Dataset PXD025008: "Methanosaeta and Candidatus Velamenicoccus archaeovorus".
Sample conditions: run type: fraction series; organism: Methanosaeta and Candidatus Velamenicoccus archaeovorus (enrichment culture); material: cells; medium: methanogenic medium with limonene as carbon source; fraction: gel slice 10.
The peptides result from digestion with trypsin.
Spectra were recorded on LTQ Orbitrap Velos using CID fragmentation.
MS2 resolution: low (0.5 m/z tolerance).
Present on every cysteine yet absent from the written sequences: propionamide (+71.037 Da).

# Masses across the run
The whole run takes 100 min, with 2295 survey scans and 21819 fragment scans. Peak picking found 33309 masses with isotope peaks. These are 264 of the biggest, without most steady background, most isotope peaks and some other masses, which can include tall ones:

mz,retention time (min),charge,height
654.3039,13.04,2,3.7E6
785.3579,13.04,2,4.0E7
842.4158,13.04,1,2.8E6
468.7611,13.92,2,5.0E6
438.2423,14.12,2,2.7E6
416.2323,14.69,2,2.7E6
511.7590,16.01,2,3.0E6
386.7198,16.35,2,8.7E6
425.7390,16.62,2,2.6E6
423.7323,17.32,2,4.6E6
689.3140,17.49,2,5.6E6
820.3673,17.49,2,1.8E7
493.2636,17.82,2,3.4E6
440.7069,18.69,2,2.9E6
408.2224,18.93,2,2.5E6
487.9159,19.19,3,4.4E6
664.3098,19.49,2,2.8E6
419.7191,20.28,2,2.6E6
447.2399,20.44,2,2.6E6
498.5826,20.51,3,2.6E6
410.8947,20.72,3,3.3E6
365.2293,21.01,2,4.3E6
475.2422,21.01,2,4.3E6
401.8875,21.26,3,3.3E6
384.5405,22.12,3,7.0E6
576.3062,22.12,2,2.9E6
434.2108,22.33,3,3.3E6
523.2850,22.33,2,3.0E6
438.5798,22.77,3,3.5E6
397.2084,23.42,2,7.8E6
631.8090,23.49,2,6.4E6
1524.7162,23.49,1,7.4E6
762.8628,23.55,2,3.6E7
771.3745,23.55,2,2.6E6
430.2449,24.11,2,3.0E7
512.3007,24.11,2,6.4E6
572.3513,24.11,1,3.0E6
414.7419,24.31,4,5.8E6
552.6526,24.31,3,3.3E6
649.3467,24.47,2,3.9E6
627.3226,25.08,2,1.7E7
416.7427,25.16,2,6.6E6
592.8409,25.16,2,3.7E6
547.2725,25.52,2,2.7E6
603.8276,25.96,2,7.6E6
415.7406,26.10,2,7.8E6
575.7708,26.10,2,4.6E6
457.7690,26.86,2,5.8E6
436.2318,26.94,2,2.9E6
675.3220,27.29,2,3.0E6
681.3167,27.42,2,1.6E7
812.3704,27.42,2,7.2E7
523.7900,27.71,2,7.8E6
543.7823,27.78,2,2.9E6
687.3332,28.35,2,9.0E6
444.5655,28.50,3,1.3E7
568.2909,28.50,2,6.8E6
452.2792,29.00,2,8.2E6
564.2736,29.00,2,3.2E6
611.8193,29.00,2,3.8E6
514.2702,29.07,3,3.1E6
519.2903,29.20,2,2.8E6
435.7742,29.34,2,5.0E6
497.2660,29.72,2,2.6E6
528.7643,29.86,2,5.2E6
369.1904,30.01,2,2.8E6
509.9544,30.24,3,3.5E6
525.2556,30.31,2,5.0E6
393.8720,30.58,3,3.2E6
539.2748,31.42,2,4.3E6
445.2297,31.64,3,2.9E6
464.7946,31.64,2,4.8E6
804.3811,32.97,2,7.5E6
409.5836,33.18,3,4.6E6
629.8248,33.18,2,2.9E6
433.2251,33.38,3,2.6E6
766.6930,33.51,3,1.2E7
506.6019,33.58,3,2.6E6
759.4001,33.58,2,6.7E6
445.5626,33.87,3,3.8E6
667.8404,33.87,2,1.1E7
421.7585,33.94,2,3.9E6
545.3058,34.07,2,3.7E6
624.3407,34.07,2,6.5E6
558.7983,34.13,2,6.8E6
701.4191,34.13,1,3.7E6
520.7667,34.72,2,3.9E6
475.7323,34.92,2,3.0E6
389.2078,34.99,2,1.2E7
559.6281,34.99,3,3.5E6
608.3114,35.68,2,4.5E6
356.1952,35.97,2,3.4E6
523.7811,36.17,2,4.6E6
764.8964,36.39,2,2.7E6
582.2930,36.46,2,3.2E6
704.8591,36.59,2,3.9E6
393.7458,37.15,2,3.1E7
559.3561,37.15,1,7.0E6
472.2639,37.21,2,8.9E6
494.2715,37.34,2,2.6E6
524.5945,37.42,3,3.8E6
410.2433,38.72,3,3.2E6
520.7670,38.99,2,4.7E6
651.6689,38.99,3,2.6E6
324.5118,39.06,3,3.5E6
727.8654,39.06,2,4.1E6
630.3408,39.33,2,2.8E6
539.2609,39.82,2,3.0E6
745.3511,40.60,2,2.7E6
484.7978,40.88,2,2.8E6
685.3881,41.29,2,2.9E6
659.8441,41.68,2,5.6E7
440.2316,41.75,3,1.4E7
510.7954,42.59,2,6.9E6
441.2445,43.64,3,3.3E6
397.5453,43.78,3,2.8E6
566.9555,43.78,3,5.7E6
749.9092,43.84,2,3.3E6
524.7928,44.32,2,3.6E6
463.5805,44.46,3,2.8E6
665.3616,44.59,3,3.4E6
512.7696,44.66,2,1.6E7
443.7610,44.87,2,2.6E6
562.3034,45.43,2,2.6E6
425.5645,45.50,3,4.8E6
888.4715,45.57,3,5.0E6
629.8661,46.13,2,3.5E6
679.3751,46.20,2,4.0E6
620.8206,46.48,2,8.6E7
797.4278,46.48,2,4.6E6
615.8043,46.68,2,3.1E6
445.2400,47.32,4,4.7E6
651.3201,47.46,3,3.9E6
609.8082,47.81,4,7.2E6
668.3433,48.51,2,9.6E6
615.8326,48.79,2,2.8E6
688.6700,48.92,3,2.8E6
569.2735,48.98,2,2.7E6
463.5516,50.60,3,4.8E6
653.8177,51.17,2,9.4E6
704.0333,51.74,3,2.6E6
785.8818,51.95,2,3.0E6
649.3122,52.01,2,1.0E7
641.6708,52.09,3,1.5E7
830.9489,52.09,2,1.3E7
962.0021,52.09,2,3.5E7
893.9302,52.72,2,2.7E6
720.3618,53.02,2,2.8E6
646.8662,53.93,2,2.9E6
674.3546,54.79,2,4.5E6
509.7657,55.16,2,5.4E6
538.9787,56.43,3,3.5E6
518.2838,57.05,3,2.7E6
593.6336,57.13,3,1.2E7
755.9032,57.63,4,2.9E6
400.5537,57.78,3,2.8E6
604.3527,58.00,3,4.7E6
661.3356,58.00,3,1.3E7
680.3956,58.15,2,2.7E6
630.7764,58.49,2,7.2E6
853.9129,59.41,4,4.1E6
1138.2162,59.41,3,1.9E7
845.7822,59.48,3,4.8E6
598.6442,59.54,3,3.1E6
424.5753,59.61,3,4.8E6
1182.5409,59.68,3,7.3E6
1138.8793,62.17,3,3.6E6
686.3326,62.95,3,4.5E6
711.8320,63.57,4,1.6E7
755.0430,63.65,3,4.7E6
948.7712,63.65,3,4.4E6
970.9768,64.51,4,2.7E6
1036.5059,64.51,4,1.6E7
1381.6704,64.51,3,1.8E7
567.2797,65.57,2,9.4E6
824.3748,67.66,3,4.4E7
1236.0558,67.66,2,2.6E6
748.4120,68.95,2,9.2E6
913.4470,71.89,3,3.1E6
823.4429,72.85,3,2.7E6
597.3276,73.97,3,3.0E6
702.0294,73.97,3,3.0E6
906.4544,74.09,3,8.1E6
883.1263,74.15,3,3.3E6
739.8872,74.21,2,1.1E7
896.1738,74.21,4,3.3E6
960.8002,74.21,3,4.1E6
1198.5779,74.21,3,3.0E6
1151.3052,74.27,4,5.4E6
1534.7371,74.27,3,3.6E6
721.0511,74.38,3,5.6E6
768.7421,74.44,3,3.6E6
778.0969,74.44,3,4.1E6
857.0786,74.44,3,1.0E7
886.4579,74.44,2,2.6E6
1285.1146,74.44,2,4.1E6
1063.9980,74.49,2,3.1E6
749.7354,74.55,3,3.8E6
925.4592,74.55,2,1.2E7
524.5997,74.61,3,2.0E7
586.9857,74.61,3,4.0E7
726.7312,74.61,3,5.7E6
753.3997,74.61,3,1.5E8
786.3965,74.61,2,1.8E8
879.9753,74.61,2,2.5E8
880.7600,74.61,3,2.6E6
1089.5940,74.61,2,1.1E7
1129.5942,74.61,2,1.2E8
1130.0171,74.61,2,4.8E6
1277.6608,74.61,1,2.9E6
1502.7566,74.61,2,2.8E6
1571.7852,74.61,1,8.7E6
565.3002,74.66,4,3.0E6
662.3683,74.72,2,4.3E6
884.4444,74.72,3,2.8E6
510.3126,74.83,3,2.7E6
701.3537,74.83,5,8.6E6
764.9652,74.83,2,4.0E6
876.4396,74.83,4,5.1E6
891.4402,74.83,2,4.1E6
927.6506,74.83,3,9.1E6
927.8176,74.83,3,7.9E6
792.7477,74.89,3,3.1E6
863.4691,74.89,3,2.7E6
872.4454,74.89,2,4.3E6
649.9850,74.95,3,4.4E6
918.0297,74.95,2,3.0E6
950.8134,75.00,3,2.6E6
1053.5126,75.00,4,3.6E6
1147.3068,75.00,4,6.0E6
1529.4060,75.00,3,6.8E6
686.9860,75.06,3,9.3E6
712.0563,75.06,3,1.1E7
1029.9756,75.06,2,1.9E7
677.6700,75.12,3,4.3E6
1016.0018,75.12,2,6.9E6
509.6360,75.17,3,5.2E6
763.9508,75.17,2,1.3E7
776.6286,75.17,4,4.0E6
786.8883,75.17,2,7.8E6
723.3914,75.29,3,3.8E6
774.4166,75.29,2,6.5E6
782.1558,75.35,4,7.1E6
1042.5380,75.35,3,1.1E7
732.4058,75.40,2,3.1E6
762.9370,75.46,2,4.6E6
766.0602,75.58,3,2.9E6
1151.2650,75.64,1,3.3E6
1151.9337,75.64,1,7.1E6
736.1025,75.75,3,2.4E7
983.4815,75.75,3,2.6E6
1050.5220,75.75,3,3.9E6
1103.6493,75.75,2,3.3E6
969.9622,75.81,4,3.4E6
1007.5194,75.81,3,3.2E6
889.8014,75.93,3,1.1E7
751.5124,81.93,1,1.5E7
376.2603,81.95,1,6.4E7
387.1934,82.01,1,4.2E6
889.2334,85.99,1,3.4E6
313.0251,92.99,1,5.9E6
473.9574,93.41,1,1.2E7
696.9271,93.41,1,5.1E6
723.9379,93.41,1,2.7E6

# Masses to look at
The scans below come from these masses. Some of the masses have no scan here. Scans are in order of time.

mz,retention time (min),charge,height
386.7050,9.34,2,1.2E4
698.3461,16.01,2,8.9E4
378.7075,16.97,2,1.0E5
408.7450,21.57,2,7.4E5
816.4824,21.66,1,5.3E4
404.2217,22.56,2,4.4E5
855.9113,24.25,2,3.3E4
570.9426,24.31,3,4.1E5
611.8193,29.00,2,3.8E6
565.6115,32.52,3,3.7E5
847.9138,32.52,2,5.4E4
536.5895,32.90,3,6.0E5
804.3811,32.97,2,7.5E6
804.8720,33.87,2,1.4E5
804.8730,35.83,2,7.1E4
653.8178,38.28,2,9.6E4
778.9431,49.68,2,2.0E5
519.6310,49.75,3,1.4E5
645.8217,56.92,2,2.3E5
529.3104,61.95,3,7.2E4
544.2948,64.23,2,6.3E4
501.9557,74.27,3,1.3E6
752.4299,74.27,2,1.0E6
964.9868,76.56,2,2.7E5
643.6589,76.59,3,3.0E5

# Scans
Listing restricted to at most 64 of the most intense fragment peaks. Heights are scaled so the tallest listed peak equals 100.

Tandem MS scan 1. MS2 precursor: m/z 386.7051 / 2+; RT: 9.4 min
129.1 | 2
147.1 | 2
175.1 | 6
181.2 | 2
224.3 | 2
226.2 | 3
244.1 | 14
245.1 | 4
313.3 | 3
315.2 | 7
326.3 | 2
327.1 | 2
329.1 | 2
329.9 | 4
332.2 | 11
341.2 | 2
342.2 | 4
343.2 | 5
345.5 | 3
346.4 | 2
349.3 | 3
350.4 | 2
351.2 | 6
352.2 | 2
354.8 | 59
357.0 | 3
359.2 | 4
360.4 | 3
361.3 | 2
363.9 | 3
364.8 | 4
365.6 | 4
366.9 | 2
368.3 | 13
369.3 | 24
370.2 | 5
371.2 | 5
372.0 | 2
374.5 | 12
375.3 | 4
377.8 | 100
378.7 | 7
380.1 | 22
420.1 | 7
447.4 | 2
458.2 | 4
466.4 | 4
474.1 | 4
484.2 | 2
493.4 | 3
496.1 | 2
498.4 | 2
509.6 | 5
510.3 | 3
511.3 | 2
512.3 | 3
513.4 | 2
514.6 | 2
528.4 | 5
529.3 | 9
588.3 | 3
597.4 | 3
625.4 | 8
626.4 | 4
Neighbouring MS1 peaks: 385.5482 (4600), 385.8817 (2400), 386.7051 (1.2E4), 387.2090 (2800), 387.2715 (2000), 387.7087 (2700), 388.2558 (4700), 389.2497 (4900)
Peptide call: M(ox)PNVAPK (confident)
Peak labels:
y1-H2O	129.1
y1	147.1
y2-H2O	226.2
y2	244.1
y3	315.2
b3-H2O	341.2
b3-NH3	342.2
b3	359.2
prec-H2O++	377.8
b4	458.2
y5	528.4
b5	529.3
y6	625.4

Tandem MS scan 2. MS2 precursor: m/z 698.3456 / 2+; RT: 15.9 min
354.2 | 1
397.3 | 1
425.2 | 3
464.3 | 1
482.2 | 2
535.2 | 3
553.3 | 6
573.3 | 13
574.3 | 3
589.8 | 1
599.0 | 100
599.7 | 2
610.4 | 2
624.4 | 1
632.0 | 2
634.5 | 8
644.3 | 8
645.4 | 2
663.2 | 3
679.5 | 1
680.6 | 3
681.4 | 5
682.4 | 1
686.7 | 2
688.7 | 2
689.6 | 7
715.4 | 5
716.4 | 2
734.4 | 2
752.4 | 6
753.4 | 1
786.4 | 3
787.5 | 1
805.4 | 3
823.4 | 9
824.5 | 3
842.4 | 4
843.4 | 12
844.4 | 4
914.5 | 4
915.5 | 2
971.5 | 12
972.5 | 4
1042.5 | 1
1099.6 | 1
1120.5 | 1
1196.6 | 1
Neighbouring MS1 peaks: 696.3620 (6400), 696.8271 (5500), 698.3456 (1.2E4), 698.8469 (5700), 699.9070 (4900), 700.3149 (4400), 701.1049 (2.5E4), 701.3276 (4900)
Peptide call: AGAPGAGAGAAAPAEEK (confident)
Peak labels:
b6	425.2
b7	482.2
b8-H2O	535.2
b8	553.3
y5	573.3
y5 isotope	574.3
y14++	599.0
y15++	634.5
y6	644.3
y6 isotope	645.4
b10	681.4
b10 isotope	682.4
prec-H2O++	689.6
y7	715.4
y7 isotope	716.4
b11	752.4
b11 isotope	753.4
y8	786.4
y8 isotope	787.5
b12-H2O	805.4
b12	823.4
b12 isotope	824.5
y9	843.4
y9 isotope	844.4
y10	914.5
y10 isotope	915.5
y11	971.5
y11 isotope	972.5

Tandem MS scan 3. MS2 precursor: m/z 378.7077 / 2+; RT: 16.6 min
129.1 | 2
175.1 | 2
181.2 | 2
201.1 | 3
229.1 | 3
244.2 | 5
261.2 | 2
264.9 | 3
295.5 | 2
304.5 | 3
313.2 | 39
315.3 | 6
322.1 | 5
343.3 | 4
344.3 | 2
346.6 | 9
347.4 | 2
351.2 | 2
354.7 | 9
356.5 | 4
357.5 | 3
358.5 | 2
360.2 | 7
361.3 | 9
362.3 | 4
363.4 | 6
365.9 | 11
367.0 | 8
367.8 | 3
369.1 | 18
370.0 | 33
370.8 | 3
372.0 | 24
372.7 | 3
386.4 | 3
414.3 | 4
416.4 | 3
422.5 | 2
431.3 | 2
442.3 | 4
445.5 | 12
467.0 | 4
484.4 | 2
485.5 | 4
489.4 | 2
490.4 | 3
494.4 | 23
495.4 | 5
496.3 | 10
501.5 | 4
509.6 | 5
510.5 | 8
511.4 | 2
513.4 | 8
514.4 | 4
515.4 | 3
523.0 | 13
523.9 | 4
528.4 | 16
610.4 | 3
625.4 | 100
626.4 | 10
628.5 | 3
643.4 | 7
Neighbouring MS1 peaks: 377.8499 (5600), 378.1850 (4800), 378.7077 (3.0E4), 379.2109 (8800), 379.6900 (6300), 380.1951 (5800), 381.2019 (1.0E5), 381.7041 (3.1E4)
Relative to scan 1, this peptide measures about 15.99 Da lighter. Shared peaks include that scan's y2, y5 and y6. Shifted by that mass: scan 1's b3 to 343.3, b4 to 442.3.
Peptide call: MPNVAPK (confident)
Peak labels:
a2	201.1
b2	229.1
y2	244.2
y6++	313.2
b3	343.3
prec-H2O++	370.0
b4	442.3
b5-NH3	496.3
y5	528.4
b6	610.4
y6	625.4
y6 isotope	626.4

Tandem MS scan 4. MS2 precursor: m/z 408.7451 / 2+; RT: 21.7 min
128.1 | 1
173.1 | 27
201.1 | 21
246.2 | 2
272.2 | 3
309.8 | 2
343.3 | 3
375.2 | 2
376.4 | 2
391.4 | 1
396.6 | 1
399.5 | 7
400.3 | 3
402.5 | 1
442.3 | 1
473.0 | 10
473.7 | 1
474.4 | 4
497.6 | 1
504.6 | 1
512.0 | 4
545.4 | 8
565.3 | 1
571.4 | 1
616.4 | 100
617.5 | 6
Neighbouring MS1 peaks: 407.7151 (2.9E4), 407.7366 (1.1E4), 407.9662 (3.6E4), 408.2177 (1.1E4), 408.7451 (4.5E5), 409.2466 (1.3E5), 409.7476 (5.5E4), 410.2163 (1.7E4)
Peptide call: SIAAVEVK (confident)
Peak labels:
a2	173.1
b2	201.1
y2	246.2
b3	272.2
b4	343.3
y3	375.2
b5	442.3
y4	474.4
y5	545.4
b6	571.4
y6	616.4
y6 isotope	617.5

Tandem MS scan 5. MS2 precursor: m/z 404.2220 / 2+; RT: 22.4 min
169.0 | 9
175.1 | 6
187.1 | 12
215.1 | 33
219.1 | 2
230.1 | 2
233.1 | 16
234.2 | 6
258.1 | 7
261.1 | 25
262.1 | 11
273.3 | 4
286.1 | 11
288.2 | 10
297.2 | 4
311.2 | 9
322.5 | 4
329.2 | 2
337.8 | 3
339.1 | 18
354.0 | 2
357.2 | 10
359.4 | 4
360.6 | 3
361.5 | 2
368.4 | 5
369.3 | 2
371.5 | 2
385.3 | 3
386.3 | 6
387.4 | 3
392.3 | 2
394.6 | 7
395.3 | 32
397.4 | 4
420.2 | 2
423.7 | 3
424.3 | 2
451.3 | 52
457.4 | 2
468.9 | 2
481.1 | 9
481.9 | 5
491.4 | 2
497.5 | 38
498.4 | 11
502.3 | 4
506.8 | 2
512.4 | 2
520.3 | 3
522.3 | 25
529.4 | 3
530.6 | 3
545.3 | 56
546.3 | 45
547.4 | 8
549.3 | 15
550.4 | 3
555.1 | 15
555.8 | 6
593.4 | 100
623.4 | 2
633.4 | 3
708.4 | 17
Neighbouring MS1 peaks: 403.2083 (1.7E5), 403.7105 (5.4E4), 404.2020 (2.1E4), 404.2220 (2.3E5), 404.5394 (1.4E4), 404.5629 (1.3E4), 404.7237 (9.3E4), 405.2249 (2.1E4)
Peptide call: VDAAYIR (confident)
Peak labels:
y1	175.1
a2	187.1
b2	215.1
a3	258.1
b3	286.1
y2	288.2
y5++	297.2
a4	329.2
b4-H2O	339.1
b4	357.2
prec-H2O++	395.3
y3	451.3
b5-H2O	502.3
b5	520.3
y4	522.3
y5	593.4
b6	633.4
y6	708.4

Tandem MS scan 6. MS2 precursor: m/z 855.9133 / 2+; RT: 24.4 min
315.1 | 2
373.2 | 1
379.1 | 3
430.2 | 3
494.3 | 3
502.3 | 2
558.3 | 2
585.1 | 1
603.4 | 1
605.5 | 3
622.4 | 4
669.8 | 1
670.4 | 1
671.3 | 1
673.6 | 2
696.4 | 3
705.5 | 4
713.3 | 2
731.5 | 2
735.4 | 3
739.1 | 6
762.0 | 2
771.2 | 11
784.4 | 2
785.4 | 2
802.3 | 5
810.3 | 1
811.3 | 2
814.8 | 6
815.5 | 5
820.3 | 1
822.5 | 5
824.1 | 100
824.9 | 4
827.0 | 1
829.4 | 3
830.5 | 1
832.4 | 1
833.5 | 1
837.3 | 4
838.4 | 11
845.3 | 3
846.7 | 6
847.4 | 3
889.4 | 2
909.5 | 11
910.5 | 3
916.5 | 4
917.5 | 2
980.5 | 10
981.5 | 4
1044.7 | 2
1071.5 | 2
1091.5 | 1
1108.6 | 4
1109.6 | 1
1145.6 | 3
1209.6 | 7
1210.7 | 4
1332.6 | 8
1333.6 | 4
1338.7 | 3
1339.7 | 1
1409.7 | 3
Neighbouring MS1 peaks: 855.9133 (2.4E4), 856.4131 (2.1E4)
Peptide call: AVMAETQASSLKDM(ox)GR (confident)
Peak labels:
y3	379.1
y4	494.3
y11++	605.5
y5	622.4
y13++	705.5
y6	735.4
y14++	771.2
b8-H2O	784.4
b8	802.3
y7	822.5
b9	889.4
y8	909.5
y8 isotope	910.5
y9	980.5
y9 isotope	981.5
y10	1108.6
y10 isotope	1109.6
y11	1209.6
y11 isotope	1210.7
b13	1332.6
b13 isotope	1333.6
y12	1338.7
y12 isotope	1339.7
y13	1409.7

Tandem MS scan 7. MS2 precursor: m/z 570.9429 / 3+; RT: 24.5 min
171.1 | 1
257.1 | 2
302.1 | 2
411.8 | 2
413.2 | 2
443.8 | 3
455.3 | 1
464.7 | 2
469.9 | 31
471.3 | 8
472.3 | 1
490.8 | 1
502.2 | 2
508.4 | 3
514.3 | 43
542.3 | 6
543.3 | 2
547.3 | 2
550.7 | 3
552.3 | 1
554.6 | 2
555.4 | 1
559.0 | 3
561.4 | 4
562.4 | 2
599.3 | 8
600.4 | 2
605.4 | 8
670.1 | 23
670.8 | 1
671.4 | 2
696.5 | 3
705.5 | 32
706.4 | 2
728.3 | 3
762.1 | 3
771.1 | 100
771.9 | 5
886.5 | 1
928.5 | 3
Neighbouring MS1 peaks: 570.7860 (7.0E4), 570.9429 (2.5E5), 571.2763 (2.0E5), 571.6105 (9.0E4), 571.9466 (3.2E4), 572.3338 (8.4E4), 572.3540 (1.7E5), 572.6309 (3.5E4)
Peptide call: AVMAETQASSLKDM(ox)GR (confident)
Peak labels:
y14+++	514.3
y12++	670.1
y13-H2O++	696.5
y13++	705.5
y14-H2O++	762.1
y14++	771.1

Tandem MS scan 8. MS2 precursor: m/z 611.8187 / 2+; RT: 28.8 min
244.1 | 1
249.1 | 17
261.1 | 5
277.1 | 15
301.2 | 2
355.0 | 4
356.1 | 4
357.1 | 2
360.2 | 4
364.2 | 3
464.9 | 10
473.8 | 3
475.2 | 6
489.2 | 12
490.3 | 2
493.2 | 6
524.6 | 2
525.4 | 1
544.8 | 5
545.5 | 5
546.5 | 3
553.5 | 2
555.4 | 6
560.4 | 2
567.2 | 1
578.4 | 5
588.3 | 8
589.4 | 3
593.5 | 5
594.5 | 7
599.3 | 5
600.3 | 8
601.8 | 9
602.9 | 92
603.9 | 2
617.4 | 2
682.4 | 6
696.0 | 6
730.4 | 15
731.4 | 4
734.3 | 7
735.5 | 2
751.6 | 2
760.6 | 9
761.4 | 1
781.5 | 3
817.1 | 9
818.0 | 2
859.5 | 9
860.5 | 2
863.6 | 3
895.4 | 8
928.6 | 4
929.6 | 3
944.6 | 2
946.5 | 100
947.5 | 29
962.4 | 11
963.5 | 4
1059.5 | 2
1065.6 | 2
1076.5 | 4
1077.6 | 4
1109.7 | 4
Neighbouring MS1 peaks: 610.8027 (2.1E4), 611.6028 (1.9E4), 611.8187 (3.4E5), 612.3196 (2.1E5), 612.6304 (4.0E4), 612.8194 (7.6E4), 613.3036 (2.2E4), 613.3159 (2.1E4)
Peptide call: IYSEIQEVNK (confident)
Peak labels:
a2	249.1
y2	261.1
b2	277.1
y3	360.2
b3	364.2
y8-H2O++	464.9
y8++	473.8
b4-H2O	475.2
y4	489.2
y4 isotope	490.3
b4	493.2
y9++	555.4
b5-H2O	588.3
b5-H2O isotope	589.4
y5-H2O	599.3
y5-NH3	600.3
prec-H2O++	602.9
y6	730.4
y6 isotope	731.4
b6	734.3
b6 isotope	735.5
y7	859.5
y7 isotope	860.5
y8	946.5
y8 isotope	947.5
b8	962.4
b8 isotope	963.5
b9-NH3	1059.5
b9	1076.5
y9	1109.7

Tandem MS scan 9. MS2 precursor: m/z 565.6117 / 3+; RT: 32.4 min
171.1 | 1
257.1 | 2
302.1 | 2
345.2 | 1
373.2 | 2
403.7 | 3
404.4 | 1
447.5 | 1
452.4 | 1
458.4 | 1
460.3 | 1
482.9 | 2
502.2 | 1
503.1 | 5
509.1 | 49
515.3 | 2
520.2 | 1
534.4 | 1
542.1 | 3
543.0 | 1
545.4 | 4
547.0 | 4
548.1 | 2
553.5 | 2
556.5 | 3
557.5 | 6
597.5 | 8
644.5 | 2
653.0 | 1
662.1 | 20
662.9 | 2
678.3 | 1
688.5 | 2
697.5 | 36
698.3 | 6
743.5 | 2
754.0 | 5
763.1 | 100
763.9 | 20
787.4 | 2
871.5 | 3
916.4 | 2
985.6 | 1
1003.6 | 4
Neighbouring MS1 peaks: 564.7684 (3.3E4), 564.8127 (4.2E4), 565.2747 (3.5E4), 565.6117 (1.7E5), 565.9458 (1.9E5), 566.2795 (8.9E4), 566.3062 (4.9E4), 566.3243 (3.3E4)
Compared with scan 7, this peptide measures about 15.99 Da lighter. Shifted by that mass, divided by the ion's charge: that scan's y12++ to 662.1, y13++ to 697.5, y14++ to 763.1, y14+++ to 509.1.
Peptide call: AVMAETQASSLKDMGR (confident)
Peak labels:
b3	302.1
y7++	403.7
y14+++	509.1
y15+++	542.1
b11++	545.4
y10++	547.0
y11++	597.5
y12++	662.1
y13-H2O++	688.5
y13++	697.5
y14-H2O++	754.0
y14++	763.1
b9-H2O	871.5

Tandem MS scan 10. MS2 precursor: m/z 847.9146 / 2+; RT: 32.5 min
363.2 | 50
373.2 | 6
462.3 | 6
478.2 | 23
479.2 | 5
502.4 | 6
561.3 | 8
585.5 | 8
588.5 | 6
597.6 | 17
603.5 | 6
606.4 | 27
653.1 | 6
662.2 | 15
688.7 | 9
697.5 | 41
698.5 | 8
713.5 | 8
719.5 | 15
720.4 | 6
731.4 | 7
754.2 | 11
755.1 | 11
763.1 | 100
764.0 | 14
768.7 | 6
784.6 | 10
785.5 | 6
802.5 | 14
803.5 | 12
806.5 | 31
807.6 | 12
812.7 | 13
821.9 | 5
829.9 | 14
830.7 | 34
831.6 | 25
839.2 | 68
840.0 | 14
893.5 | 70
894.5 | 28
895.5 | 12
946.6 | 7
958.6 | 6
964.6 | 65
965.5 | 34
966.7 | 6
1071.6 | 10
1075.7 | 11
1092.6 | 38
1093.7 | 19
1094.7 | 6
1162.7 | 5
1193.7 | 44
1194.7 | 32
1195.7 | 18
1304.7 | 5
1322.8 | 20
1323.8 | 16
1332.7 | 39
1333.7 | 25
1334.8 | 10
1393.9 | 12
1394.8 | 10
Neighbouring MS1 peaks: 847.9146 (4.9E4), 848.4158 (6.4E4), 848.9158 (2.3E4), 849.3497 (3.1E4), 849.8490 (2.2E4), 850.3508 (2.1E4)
Same neutral mass as scan 9, at another charge and at about the same time. Recurring here: scan 9's y11++, y12++, y13++ and y14++.
Peptide call: AVMAETQASSLKDMGR (confident)
Peak labels:
y3	363.2
b4	373.2
y4	478.2
y4 isotope	479.2
b5	502.4
b6-H2O	585.5
y11++	597.6
b6	603.5
y5	606.4
y12++	662.2
y13++	697.5
b7-H2O	713.5
y6	719.5
y6 isotope	720.4
b7	731.4
y14++	763.1
b8	802.5
y7	806.5
y7 isotope	807.6
y15++	812.7
prec-H2O++	839.2
y8	893.5
y8 isotope	894.5
y9-H2O	946.6
b10-H2O	958.6
y9	964.6
y9 isotope	965.5
b11-H2O	1071.6
y10-NH3	1075.7
y10	1092.6
y10 isotope	1093.7
y11	1193.7
y11 isotope	1194.7
y12	1322.8
y12 isotope	1323.8
b13	1332.7
b13 isotope	1333.7
y13	1393.9
y13 isotope	1394.8

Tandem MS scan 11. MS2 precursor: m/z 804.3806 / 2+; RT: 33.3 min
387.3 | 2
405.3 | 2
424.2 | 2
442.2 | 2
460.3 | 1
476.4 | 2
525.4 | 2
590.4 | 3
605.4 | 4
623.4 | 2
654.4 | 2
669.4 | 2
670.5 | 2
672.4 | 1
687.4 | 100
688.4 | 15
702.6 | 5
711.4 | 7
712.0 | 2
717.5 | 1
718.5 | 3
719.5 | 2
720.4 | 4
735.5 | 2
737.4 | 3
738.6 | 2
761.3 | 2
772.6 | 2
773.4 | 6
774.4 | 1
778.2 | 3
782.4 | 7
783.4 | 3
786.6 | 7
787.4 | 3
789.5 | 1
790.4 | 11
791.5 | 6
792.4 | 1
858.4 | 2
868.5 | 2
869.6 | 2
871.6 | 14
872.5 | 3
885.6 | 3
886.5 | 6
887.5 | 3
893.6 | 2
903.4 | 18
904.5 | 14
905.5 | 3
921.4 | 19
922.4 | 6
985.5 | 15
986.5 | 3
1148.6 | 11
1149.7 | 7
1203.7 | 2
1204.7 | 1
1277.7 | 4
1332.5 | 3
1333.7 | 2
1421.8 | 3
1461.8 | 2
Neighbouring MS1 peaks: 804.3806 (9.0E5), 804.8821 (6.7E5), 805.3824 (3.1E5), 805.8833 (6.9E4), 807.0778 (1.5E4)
Peptide call: SVGSEYNALPNAEEK (confident)
Peak labels:
y3-H2O	387.3
y3	405.3
b5-H2O	442.2
y4	476.4
y5	590.4
b6-H2O	605.4
y6-H2O	669.4
y6	687.4
y6 isotope	688.4
y13++	711.4
b7-NH3	720.4
b7	737.4
b7 isotope	738.6
y7-H2O	782.4
b8-H2O	790.4
y8	871.6
y8 isotope	872.5
b9-H2O	903.4
b9	921.4
b9 isotope	922.4
y9	985.5
y9 isotope	986.5
y10	1148.6
y10 isotope	1149.7
b12	1203.7
b12 isotope	1204.7
y11	1277.7
y13	1421.8
b14	1461.8

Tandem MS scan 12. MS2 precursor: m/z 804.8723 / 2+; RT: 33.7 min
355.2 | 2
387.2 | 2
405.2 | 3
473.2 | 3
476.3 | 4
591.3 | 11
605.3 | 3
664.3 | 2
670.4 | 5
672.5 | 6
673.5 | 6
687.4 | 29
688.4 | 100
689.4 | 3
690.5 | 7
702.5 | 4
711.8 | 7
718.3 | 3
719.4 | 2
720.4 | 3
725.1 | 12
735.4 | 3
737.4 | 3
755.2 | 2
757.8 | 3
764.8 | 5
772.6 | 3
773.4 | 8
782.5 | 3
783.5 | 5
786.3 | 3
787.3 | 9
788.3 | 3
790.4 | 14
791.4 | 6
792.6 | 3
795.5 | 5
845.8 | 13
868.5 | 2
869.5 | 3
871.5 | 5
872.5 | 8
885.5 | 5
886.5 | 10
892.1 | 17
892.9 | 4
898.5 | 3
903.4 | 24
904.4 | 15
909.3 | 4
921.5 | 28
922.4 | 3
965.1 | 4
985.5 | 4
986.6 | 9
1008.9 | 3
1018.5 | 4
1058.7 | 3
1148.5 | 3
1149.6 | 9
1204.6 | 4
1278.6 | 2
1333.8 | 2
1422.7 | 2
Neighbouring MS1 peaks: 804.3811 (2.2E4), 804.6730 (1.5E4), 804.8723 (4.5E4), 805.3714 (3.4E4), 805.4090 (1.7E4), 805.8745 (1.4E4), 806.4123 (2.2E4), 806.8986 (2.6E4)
Against scan 11, the neutral mass is about 0.98 Da heavier. The peaks in common include scan 11's b7, b9, y3 and y4.
Peptide call: SVGSEYNALPN(deam)AEEK (confident)
Peak labels:
y3-H2O	387.2
y3	405.2
y4	476.3
y5	591.3
b6-H2O	605.3
y6-H2O	670.4
y6	688.4
y6 isotope	689.4
b7-NH3	720.4
b7	737.4
y7-H2O	783.5
b8-H2O	790.4
y8	872.5
b9-H2O	903.4
b9	921.5
b9 isotope	922.4
y9	986.6
b10	1018.5
y10	1149.6
b12	1204.6
y11	1278.6
b13	1333.8
y13	1422.7

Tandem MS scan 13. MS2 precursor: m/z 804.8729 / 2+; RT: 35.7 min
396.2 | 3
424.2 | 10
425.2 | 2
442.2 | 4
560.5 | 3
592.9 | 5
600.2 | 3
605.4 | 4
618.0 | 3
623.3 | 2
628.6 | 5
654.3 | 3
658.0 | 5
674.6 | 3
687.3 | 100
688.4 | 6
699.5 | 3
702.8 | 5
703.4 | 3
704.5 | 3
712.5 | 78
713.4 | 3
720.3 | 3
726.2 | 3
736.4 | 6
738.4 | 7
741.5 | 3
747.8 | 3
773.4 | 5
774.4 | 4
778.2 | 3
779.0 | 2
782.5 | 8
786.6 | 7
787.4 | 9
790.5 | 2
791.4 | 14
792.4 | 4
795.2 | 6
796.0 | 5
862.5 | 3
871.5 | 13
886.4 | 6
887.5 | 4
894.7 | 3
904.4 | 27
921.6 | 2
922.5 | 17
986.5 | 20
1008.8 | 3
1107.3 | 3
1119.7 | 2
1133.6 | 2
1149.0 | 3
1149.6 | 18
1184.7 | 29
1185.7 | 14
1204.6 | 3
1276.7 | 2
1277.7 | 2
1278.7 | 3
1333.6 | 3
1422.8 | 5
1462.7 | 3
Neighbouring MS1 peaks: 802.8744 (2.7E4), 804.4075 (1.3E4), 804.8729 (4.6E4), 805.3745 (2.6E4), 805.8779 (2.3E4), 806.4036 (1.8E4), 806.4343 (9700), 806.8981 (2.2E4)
The same precursor as scan 12, but 2 min later. A modification may sit on another residue here, which would move the fragments between the two sites. Recurring here: that scan's b12, b13, y9, y10, y11 and y13.
Peptide call: SVGSEYN(deam)ALPNAEEK (confident)
Peak labels:
b5-H2O	442.2
b6-H2O	605.4
b6	623.3
y6	687.3
y6 isotope	688.4
b7-H2O	720.3
b7	738.4
y7-H2O	782.5
b8-H2O	791.4
y8	871.5
b9-H2O	904.4
b9	922.5
y9	986.5
b11	1133.6
y10	1149.6
b12	1204.6
y11	1278.7
b13	1333.6
y13	1422.8
b14	1462.7

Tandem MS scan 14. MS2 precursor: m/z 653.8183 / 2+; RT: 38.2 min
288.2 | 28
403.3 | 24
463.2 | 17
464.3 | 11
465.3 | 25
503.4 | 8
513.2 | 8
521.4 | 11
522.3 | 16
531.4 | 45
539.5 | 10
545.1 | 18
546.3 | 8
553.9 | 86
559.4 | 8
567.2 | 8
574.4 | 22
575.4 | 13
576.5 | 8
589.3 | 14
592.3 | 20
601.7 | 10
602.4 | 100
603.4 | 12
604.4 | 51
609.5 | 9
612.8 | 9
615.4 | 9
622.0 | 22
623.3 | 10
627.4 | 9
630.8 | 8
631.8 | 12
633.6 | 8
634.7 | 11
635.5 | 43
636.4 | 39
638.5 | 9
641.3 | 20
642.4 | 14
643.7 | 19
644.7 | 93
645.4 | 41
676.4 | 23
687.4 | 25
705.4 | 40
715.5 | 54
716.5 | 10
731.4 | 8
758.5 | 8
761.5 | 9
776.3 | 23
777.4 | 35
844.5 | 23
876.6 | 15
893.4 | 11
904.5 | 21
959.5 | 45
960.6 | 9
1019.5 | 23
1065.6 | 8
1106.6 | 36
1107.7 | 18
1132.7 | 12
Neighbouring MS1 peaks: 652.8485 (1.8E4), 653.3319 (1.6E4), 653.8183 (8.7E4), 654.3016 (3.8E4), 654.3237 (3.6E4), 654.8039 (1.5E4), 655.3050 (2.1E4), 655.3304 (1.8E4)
Peptide call: VTM(ox)DEIAQDLR (confident)
Peak labels:
y2	288.2
y3	403.3
b4	463.2
y4-H2O	513.2
y4	531.4
y9++	553.9
b5-H2O	574.4
b5	592.3
y5	602.4
y5 isotope	603.4
y10++	604.4
prec-H2O++	644.7
b6-H2O	687.4
b6	705.4
y6	715.5
y6 isotope	716.5
b7-H2O	758.5
b7	776.3
y7	844.5
b8	904.5
y8	959.5
y8 isotope	960.6
b9	1019.5
y9	1106.6
y9 isotope	1107.7
b10	1132.7

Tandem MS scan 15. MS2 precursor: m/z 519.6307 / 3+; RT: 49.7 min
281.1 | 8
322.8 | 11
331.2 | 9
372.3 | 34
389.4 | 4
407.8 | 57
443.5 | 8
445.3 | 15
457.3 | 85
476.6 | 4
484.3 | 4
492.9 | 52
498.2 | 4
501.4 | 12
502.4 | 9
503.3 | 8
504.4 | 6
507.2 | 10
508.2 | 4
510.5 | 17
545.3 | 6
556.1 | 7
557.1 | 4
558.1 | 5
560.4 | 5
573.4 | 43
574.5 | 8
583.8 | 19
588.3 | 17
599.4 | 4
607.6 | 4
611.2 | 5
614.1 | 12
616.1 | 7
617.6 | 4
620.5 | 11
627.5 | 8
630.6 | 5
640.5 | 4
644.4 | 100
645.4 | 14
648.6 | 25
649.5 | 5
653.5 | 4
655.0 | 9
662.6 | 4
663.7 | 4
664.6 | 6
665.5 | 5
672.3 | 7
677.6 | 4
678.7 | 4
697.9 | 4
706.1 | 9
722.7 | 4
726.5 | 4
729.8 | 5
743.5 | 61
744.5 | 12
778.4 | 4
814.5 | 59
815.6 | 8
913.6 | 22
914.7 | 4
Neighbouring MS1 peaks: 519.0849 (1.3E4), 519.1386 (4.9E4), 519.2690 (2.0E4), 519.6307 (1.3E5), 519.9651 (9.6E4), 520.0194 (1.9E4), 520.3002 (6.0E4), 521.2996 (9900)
Peptide call: LFGQVVVAVAQNPSK (confident)
Peak labels:
y6++ or b6++	322.8
y3	331.2
y7++ or b7++	372.3
y8++ or b8++	407.8
y4	445.3
y9++ or b9++	457.3
b10++	492.9
y10++	507.2
b5	545.3
y5	573.4
y5 isotope	574.5
b12++	614.1
y12++	620.5
y6 or b6	644.4
b14++	706.1
y7 or b7	743.5
y8 or b8	814.5
y9 or b9	913.6

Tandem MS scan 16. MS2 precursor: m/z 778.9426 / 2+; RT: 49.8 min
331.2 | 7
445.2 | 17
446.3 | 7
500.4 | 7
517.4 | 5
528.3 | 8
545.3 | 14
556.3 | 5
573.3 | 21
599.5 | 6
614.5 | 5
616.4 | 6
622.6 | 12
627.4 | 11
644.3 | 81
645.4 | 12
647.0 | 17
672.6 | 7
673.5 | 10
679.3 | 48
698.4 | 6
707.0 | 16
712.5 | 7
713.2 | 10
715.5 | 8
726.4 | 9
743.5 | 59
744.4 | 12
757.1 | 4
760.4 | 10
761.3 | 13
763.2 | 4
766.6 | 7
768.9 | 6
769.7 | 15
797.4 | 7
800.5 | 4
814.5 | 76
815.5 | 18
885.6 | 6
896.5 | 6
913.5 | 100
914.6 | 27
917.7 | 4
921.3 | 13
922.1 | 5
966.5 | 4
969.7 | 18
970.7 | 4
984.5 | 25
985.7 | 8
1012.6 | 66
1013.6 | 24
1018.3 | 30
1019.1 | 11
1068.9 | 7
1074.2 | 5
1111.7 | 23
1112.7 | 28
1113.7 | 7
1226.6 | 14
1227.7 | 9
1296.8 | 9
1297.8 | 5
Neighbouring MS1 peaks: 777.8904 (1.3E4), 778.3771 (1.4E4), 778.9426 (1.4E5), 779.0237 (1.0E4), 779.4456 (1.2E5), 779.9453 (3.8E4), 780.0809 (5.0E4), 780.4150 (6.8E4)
The same neutral mass as scan 15, in a different charge state and at about the same time. Recurring here: that scan's b5, y3, y4 and y5.
Peptide call: LFGQVVVAVAQNPSK (confident)
Peak labels:
y3	331.2
y4	445.2
a5	517.4
b5-NH3	528.3
b5	545.3
y5	573.3
a6	616.4
b6-NH3	627.4
y6 or b6	644.3
a7	715.5
b7-NH3	726.4
y7	743.5
y7 isotope	744.4
y8	814.5
y8 isotope	815.5
a9	885.6
y9	913.5
y9 isotope	914.6
b10-H2O	966.5
b10	984.5
b10 isotope	985.7
y10	1012.6
y10 isotope	1013.6
y11	1111.7
b11	1112.7
b11 isotope	1113.7
b12	1226.6
b12 isotope	1227.7
y13	1296.8
y13 isotope	1297.8

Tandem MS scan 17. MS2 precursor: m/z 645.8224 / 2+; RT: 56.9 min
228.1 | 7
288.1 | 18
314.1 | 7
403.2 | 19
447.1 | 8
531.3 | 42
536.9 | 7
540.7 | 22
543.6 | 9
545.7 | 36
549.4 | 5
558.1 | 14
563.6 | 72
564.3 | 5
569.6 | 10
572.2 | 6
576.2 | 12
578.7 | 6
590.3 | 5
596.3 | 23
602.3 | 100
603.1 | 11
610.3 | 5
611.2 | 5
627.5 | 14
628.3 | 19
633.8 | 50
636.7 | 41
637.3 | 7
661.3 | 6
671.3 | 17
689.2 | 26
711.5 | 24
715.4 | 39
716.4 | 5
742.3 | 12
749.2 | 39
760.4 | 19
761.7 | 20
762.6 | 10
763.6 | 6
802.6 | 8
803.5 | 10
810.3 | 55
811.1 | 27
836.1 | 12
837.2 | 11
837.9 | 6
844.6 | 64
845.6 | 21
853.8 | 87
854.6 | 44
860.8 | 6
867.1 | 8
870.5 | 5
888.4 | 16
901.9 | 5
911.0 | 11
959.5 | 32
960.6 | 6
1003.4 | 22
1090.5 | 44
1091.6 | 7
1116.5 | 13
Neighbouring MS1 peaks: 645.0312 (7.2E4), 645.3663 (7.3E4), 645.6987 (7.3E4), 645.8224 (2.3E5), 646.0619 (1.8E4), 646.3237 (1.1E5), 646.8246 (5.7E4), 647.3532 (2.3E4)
Relative to scan 14, the neutral mass is about 15.99 Da lighter. Shared peaks include that scan's y2, y3, y4, y5, y6, y7 and y8. Moved by the same mass: that scan's b4 to 447.1, b5 to 576.2, b6 to 689.2, b7 to 760.4, b8 to 888.4.
Peptide call: VTMDEIAQDLR (confident)
Peak labels:
y2	288.1
b3-H2O	314.1
y3	403.2
b4	447.1
y4	531.3
y9-H2O++	536.9
y9++	545.7
b5	576.2
y10++	596.3
y5	602.3
y5 isotope	603.1
prec-H2O++	636.7
a6	661.3
b6-H2O	671.3
b6	689.2
y6	715.4
y6 isotope	716.4
b7-H2O	742.3
b7	760.4
y7	844.6
y7 isotope	845.6
b8-H2O	870.5
b8	888.4
y8	959.5
y8 isotope	960.6
b9	1003.4
y9	1090.5
y9 isotope	1091.6
b10	1116.5

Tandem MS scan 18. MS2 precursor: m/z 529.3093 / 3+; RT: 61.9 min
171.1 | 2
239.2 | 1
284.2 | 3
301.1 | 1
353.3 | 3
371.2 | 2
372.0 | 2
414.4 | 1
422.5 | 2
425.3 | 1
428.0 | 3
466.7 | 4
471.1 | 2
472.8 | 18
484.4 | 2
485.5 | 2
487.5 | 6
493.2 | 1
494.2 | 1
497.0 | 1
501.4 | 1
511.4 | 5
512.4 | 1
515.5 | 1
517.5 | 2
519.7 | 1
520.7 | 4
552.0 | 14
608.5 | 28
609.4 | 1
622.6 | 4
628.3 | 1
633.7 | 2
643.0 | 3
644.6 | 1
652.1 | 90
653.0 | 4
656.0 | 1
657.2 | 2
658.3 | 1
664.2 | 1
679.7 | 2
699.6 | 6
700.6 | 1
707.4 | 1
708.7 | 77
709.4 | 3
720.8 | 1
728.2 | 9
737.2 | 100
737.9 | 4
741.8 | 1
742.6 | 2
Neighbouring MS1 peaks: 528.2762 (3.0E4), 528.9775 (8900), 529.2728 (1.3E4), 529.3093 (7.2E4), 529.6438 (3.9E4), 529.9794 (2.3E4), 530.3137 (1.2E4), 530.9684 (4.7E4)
Peptide call: LGLSLESIRLEVEK (confident)
Peak labels:
b2	171.1
b3	284.2
b4-H2O	353.3
b4	371.2
y12+++	472.8
b5	484.4
y8++	487.5
y9++	552.0
y10++	608.5
y11++	652.1
y12++	708.7
y13-H2O++	728.2
y13++	737.2

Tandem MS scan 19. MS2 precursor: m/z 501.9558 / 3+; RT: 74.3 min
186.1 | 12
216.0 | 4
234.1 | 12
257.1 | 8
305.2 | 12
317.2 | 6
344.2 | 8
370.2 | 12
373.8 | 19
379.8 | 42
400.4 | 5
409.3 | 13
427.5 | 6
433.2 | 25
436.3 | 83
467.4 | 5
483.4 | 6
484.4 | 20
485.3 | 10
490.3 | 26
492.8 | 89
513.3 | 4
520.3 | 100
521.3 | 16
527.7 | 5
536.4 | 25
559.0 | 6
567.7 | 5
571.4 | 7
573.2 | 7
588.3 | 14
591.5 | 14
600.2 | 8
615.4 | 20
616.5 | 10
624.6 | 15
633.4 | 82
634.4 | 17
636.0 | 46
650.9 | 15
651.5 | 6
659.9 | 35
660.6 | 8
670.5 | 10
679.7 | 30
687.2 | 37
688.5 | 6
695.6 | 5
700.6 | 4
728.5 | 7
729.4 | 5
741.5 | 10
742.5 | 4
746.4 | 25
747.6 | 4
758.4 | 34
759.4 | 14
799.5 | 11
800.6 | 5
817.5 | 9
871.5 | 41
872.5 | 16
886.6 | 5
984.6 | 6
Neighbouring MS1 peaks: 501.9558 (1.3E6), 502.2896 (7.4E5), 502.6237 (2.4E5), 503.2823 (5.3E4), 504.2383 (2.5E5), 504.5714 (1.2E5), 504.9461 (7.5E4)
Peptide call: NAALFAVALLSQASK (confident)
Peak labels:
b2	186.1
y2-H2O	216.0
y2	234.1
b3	257.1
y3	305.2
y6++	317.2
b7++	344.2
b4	370.2
y7++	373.8
b8++	379.8
y8++	409.3
y4	433.2
b9++	436.3
b10++	492.8
y5	520.3
y5 isotope	521.3
b11++	536.4
y11-H2O++	559.0
b6	588.3
b12-H2O++	591.5
y12-H2O++ or y6-H2O	615.4
y12++	624.6
y6	633.4
y6 isotope	634.4
b13++	636.0
y13-H2O++	650.9
y13++	659.9
b14-H2O++	670.5
b14++	679.7
b7	687.2
y14++	695.6
y7-H2O	728.5
y7	746.4
y7 isotope	747.6
b8	758.4
b8 isotope	759.4
y8-H2O	799.5
y8-H2O isotope	800.6
y8	817.5
b9	871.5
b9 isotope	872.5
b10	984.6

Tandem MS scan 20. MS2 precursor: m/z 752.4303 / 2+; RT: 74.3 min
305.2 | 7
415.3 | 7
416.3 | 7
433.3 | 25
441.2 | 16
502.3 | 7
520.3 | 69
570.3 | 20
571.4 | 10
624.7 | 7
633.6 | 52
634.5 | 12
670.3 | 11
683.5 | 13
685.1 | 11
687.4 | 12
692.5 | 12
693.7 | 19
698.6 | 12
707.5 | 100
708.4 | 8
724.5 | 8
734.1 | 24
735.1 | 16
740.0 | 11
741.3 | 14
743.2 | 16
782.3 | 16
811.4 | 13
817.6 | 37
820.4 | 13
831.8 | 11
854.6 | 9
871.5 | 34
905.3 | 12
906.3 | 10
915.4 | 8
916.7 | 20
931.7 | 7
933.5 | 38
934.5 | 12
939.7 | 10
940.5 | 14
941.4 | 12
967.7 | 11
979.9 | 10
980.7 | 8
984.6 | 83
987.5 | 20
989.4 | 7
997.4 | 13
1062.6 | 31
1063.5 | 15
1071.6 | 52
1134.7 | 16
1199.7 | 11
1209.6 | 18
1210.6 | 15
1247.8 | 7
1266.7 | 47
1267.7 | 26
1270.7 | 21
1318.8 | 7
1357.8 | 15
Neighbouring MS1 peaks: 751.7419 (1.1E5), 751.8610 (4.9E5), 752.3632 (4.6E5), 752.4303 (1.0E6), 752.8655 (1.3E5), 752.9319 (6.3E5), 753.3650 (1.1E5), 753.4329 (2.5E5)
The same neutral mass as scan 19, at another charge and at about the same time. The peaks in common include that scan's b9, b10, y3, y4, y5, y6, y8 and y12++.
Peptide call: NAALFAVALLSQASK (confident)
Peak labels:
y3	305.2
y4-H2O	415.3
y4	433.3
y5-H2O	502.3
y5	520.3
b6-H2O	570.3
y12++	624.7
y6	633.6
y6 isotope	634.5
b7-NH3	670.3
b7	687.4
y8	817.6
b9-NH3	854.6
b9	871.5
y9	916.7
b10-NH3	967.7
b10	984.6
y10	987.5
b11	1071.6
y11	1134.7
b12	1199.7
y12	1247.8
b13	1270.7
y13	1318.8
b14	1357.8

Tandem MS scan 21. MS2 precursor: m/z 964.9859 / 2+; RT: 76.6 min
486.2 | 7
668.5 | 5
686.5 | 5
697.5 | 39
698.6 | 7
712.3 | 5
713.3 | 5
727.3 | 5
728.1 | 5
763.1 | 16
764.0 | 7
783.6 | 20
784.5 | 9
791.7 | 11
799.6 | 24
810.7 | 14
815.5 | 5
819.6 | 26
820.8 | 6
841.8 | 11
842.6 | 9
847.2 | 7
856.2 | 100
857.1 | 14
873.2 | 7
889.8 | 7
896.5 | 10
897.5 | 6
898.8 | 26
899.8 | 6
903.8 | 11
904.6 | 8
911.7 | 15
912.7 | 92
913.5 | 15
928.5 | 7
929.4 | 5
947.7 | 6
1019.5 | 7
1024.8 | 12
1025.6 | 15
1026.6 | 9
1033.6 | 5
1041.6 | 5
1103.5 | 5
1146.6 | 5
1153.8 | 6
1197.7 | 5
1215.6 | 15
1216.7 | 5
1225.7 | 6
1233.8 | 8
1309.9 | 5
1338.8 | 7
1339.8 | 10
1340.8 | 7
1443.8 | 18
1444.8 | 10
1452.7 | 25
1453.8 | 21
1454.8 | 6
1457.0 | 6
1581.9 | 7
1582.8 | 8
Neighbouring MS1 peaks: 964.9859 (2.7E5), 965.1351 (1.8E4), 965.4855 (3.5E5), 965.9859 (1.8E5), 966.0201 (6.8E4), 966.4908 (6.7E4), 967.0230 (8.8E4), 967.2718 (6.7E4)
Peptide call: LAWDPEALEKWIEELS (confident)
Peak labels:
b4	486.2
b6	712.3
b7	783.6
b7 isotope	784.5
b13++	791.7
b14++	856.2
y14++	873.2
b8	896.5
b8 isotope	897.5
b15++	912.7
b9	1025.6
b9 isotope	1026.6
y8	1033.6
y9	1146.6
b10	1153.8
b11	1339.8
b11 isotope	1340.8
y12	1443.8
y12 isotope	1444.8
b12	1452.7
b12 isotope	1453.8
b13	1581.9
b13 isotope	1582.8

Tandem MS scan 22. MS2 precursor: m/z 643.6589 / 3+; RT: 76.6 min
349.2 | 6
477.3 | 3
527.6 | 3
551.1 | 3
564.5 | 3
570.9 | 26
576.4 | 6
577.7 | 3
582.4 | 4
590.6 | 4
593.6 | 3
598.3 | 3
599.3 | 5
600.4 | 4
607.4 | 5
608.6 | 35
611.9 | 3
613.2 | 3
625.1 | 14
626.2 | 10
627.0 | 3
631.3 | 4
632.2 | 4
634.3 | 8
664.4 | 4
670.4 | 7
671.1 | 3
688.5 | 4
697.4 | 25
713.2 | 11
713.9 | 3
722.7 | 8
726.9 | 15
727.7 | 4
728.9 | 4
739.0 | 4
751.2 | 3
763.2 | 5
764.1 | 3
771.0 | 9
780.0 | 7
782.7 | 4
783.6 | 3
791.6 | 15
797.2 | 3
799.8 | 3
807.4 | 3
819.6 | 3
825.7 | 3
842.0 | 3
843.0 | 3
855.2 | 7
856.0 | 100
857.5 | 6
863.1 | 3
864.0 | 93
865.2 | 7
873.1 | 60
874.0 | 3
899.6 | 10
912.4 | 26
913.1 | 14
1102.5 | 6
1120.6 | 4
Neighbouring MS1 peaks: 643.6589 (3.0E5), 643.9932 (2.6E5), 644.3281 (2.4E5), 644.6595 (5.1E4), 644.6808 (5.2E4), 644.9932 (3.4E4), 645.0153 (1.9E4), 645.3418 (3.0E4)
The same neutral mass as scan 21, in a different charge state and at about the same time. Recurring here: scan 21's b13++, b14++, b15++ and y14++.
Peptide call: LAWDPEALEKWIEELS (confident)
Peak labels:
y4	477.3
b11++	670.4
y12++	722.7
b12++	726.9
y13-H2O++	771.0
y13++	780.0
b13++	791.6
b14++	856.0
y14-H2O++	864.0
y14++	873.1
y15-H2O++	899.6
b15++	912.4

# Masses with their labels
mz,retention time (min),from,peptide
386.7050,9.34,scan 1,M(ox)PNVAPK
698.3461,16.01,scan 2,AGAPGAGAGAAAPAEEK
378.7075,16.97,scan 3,MPNVAPK
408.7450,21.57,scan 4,SIAAVEVK
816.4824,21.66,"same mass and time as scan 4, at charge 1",SIAAVEVK
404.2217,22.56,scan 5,VDAAYIR
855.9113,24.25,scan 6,AVMAETQASSLKDM(ox)GR
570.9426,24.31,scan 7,AVMAETQASSLKDM(ox)GR
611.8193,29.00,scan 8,IYSEIQEVNK
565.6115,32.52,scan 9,AVMAETQASSLKDMGR
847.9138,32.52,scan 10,AVMAETQASSLKDMGR
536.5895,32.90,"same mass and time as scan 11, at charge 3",SVGSEYNALPNAEEK
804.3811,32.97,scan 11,SVGSEYNALPNAEEK
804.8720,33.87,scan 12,SVGSEYNALPN(deam)AEEK
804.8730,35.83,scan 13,SVGSEYN(deam)ALPNAEEK
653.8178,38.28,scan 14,VTM(ox)DEIAQDLR
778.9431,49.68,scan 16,LFGQVVVAVAQNPSK
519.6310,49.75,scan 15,LFGQVVVAVAQNPSK
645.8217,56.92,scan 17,VTMDEIAQDLR
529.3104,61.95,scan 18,LGLSLESIRLEVEK
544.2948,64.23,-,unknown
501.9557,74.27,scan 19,NAALFAVALLSQASK
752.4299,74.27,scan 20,NAALFAVALLSQASK
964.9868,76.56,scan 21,LAWDPEALEKWIEELS
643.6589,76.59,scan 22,LAWDPEALEKWIEELS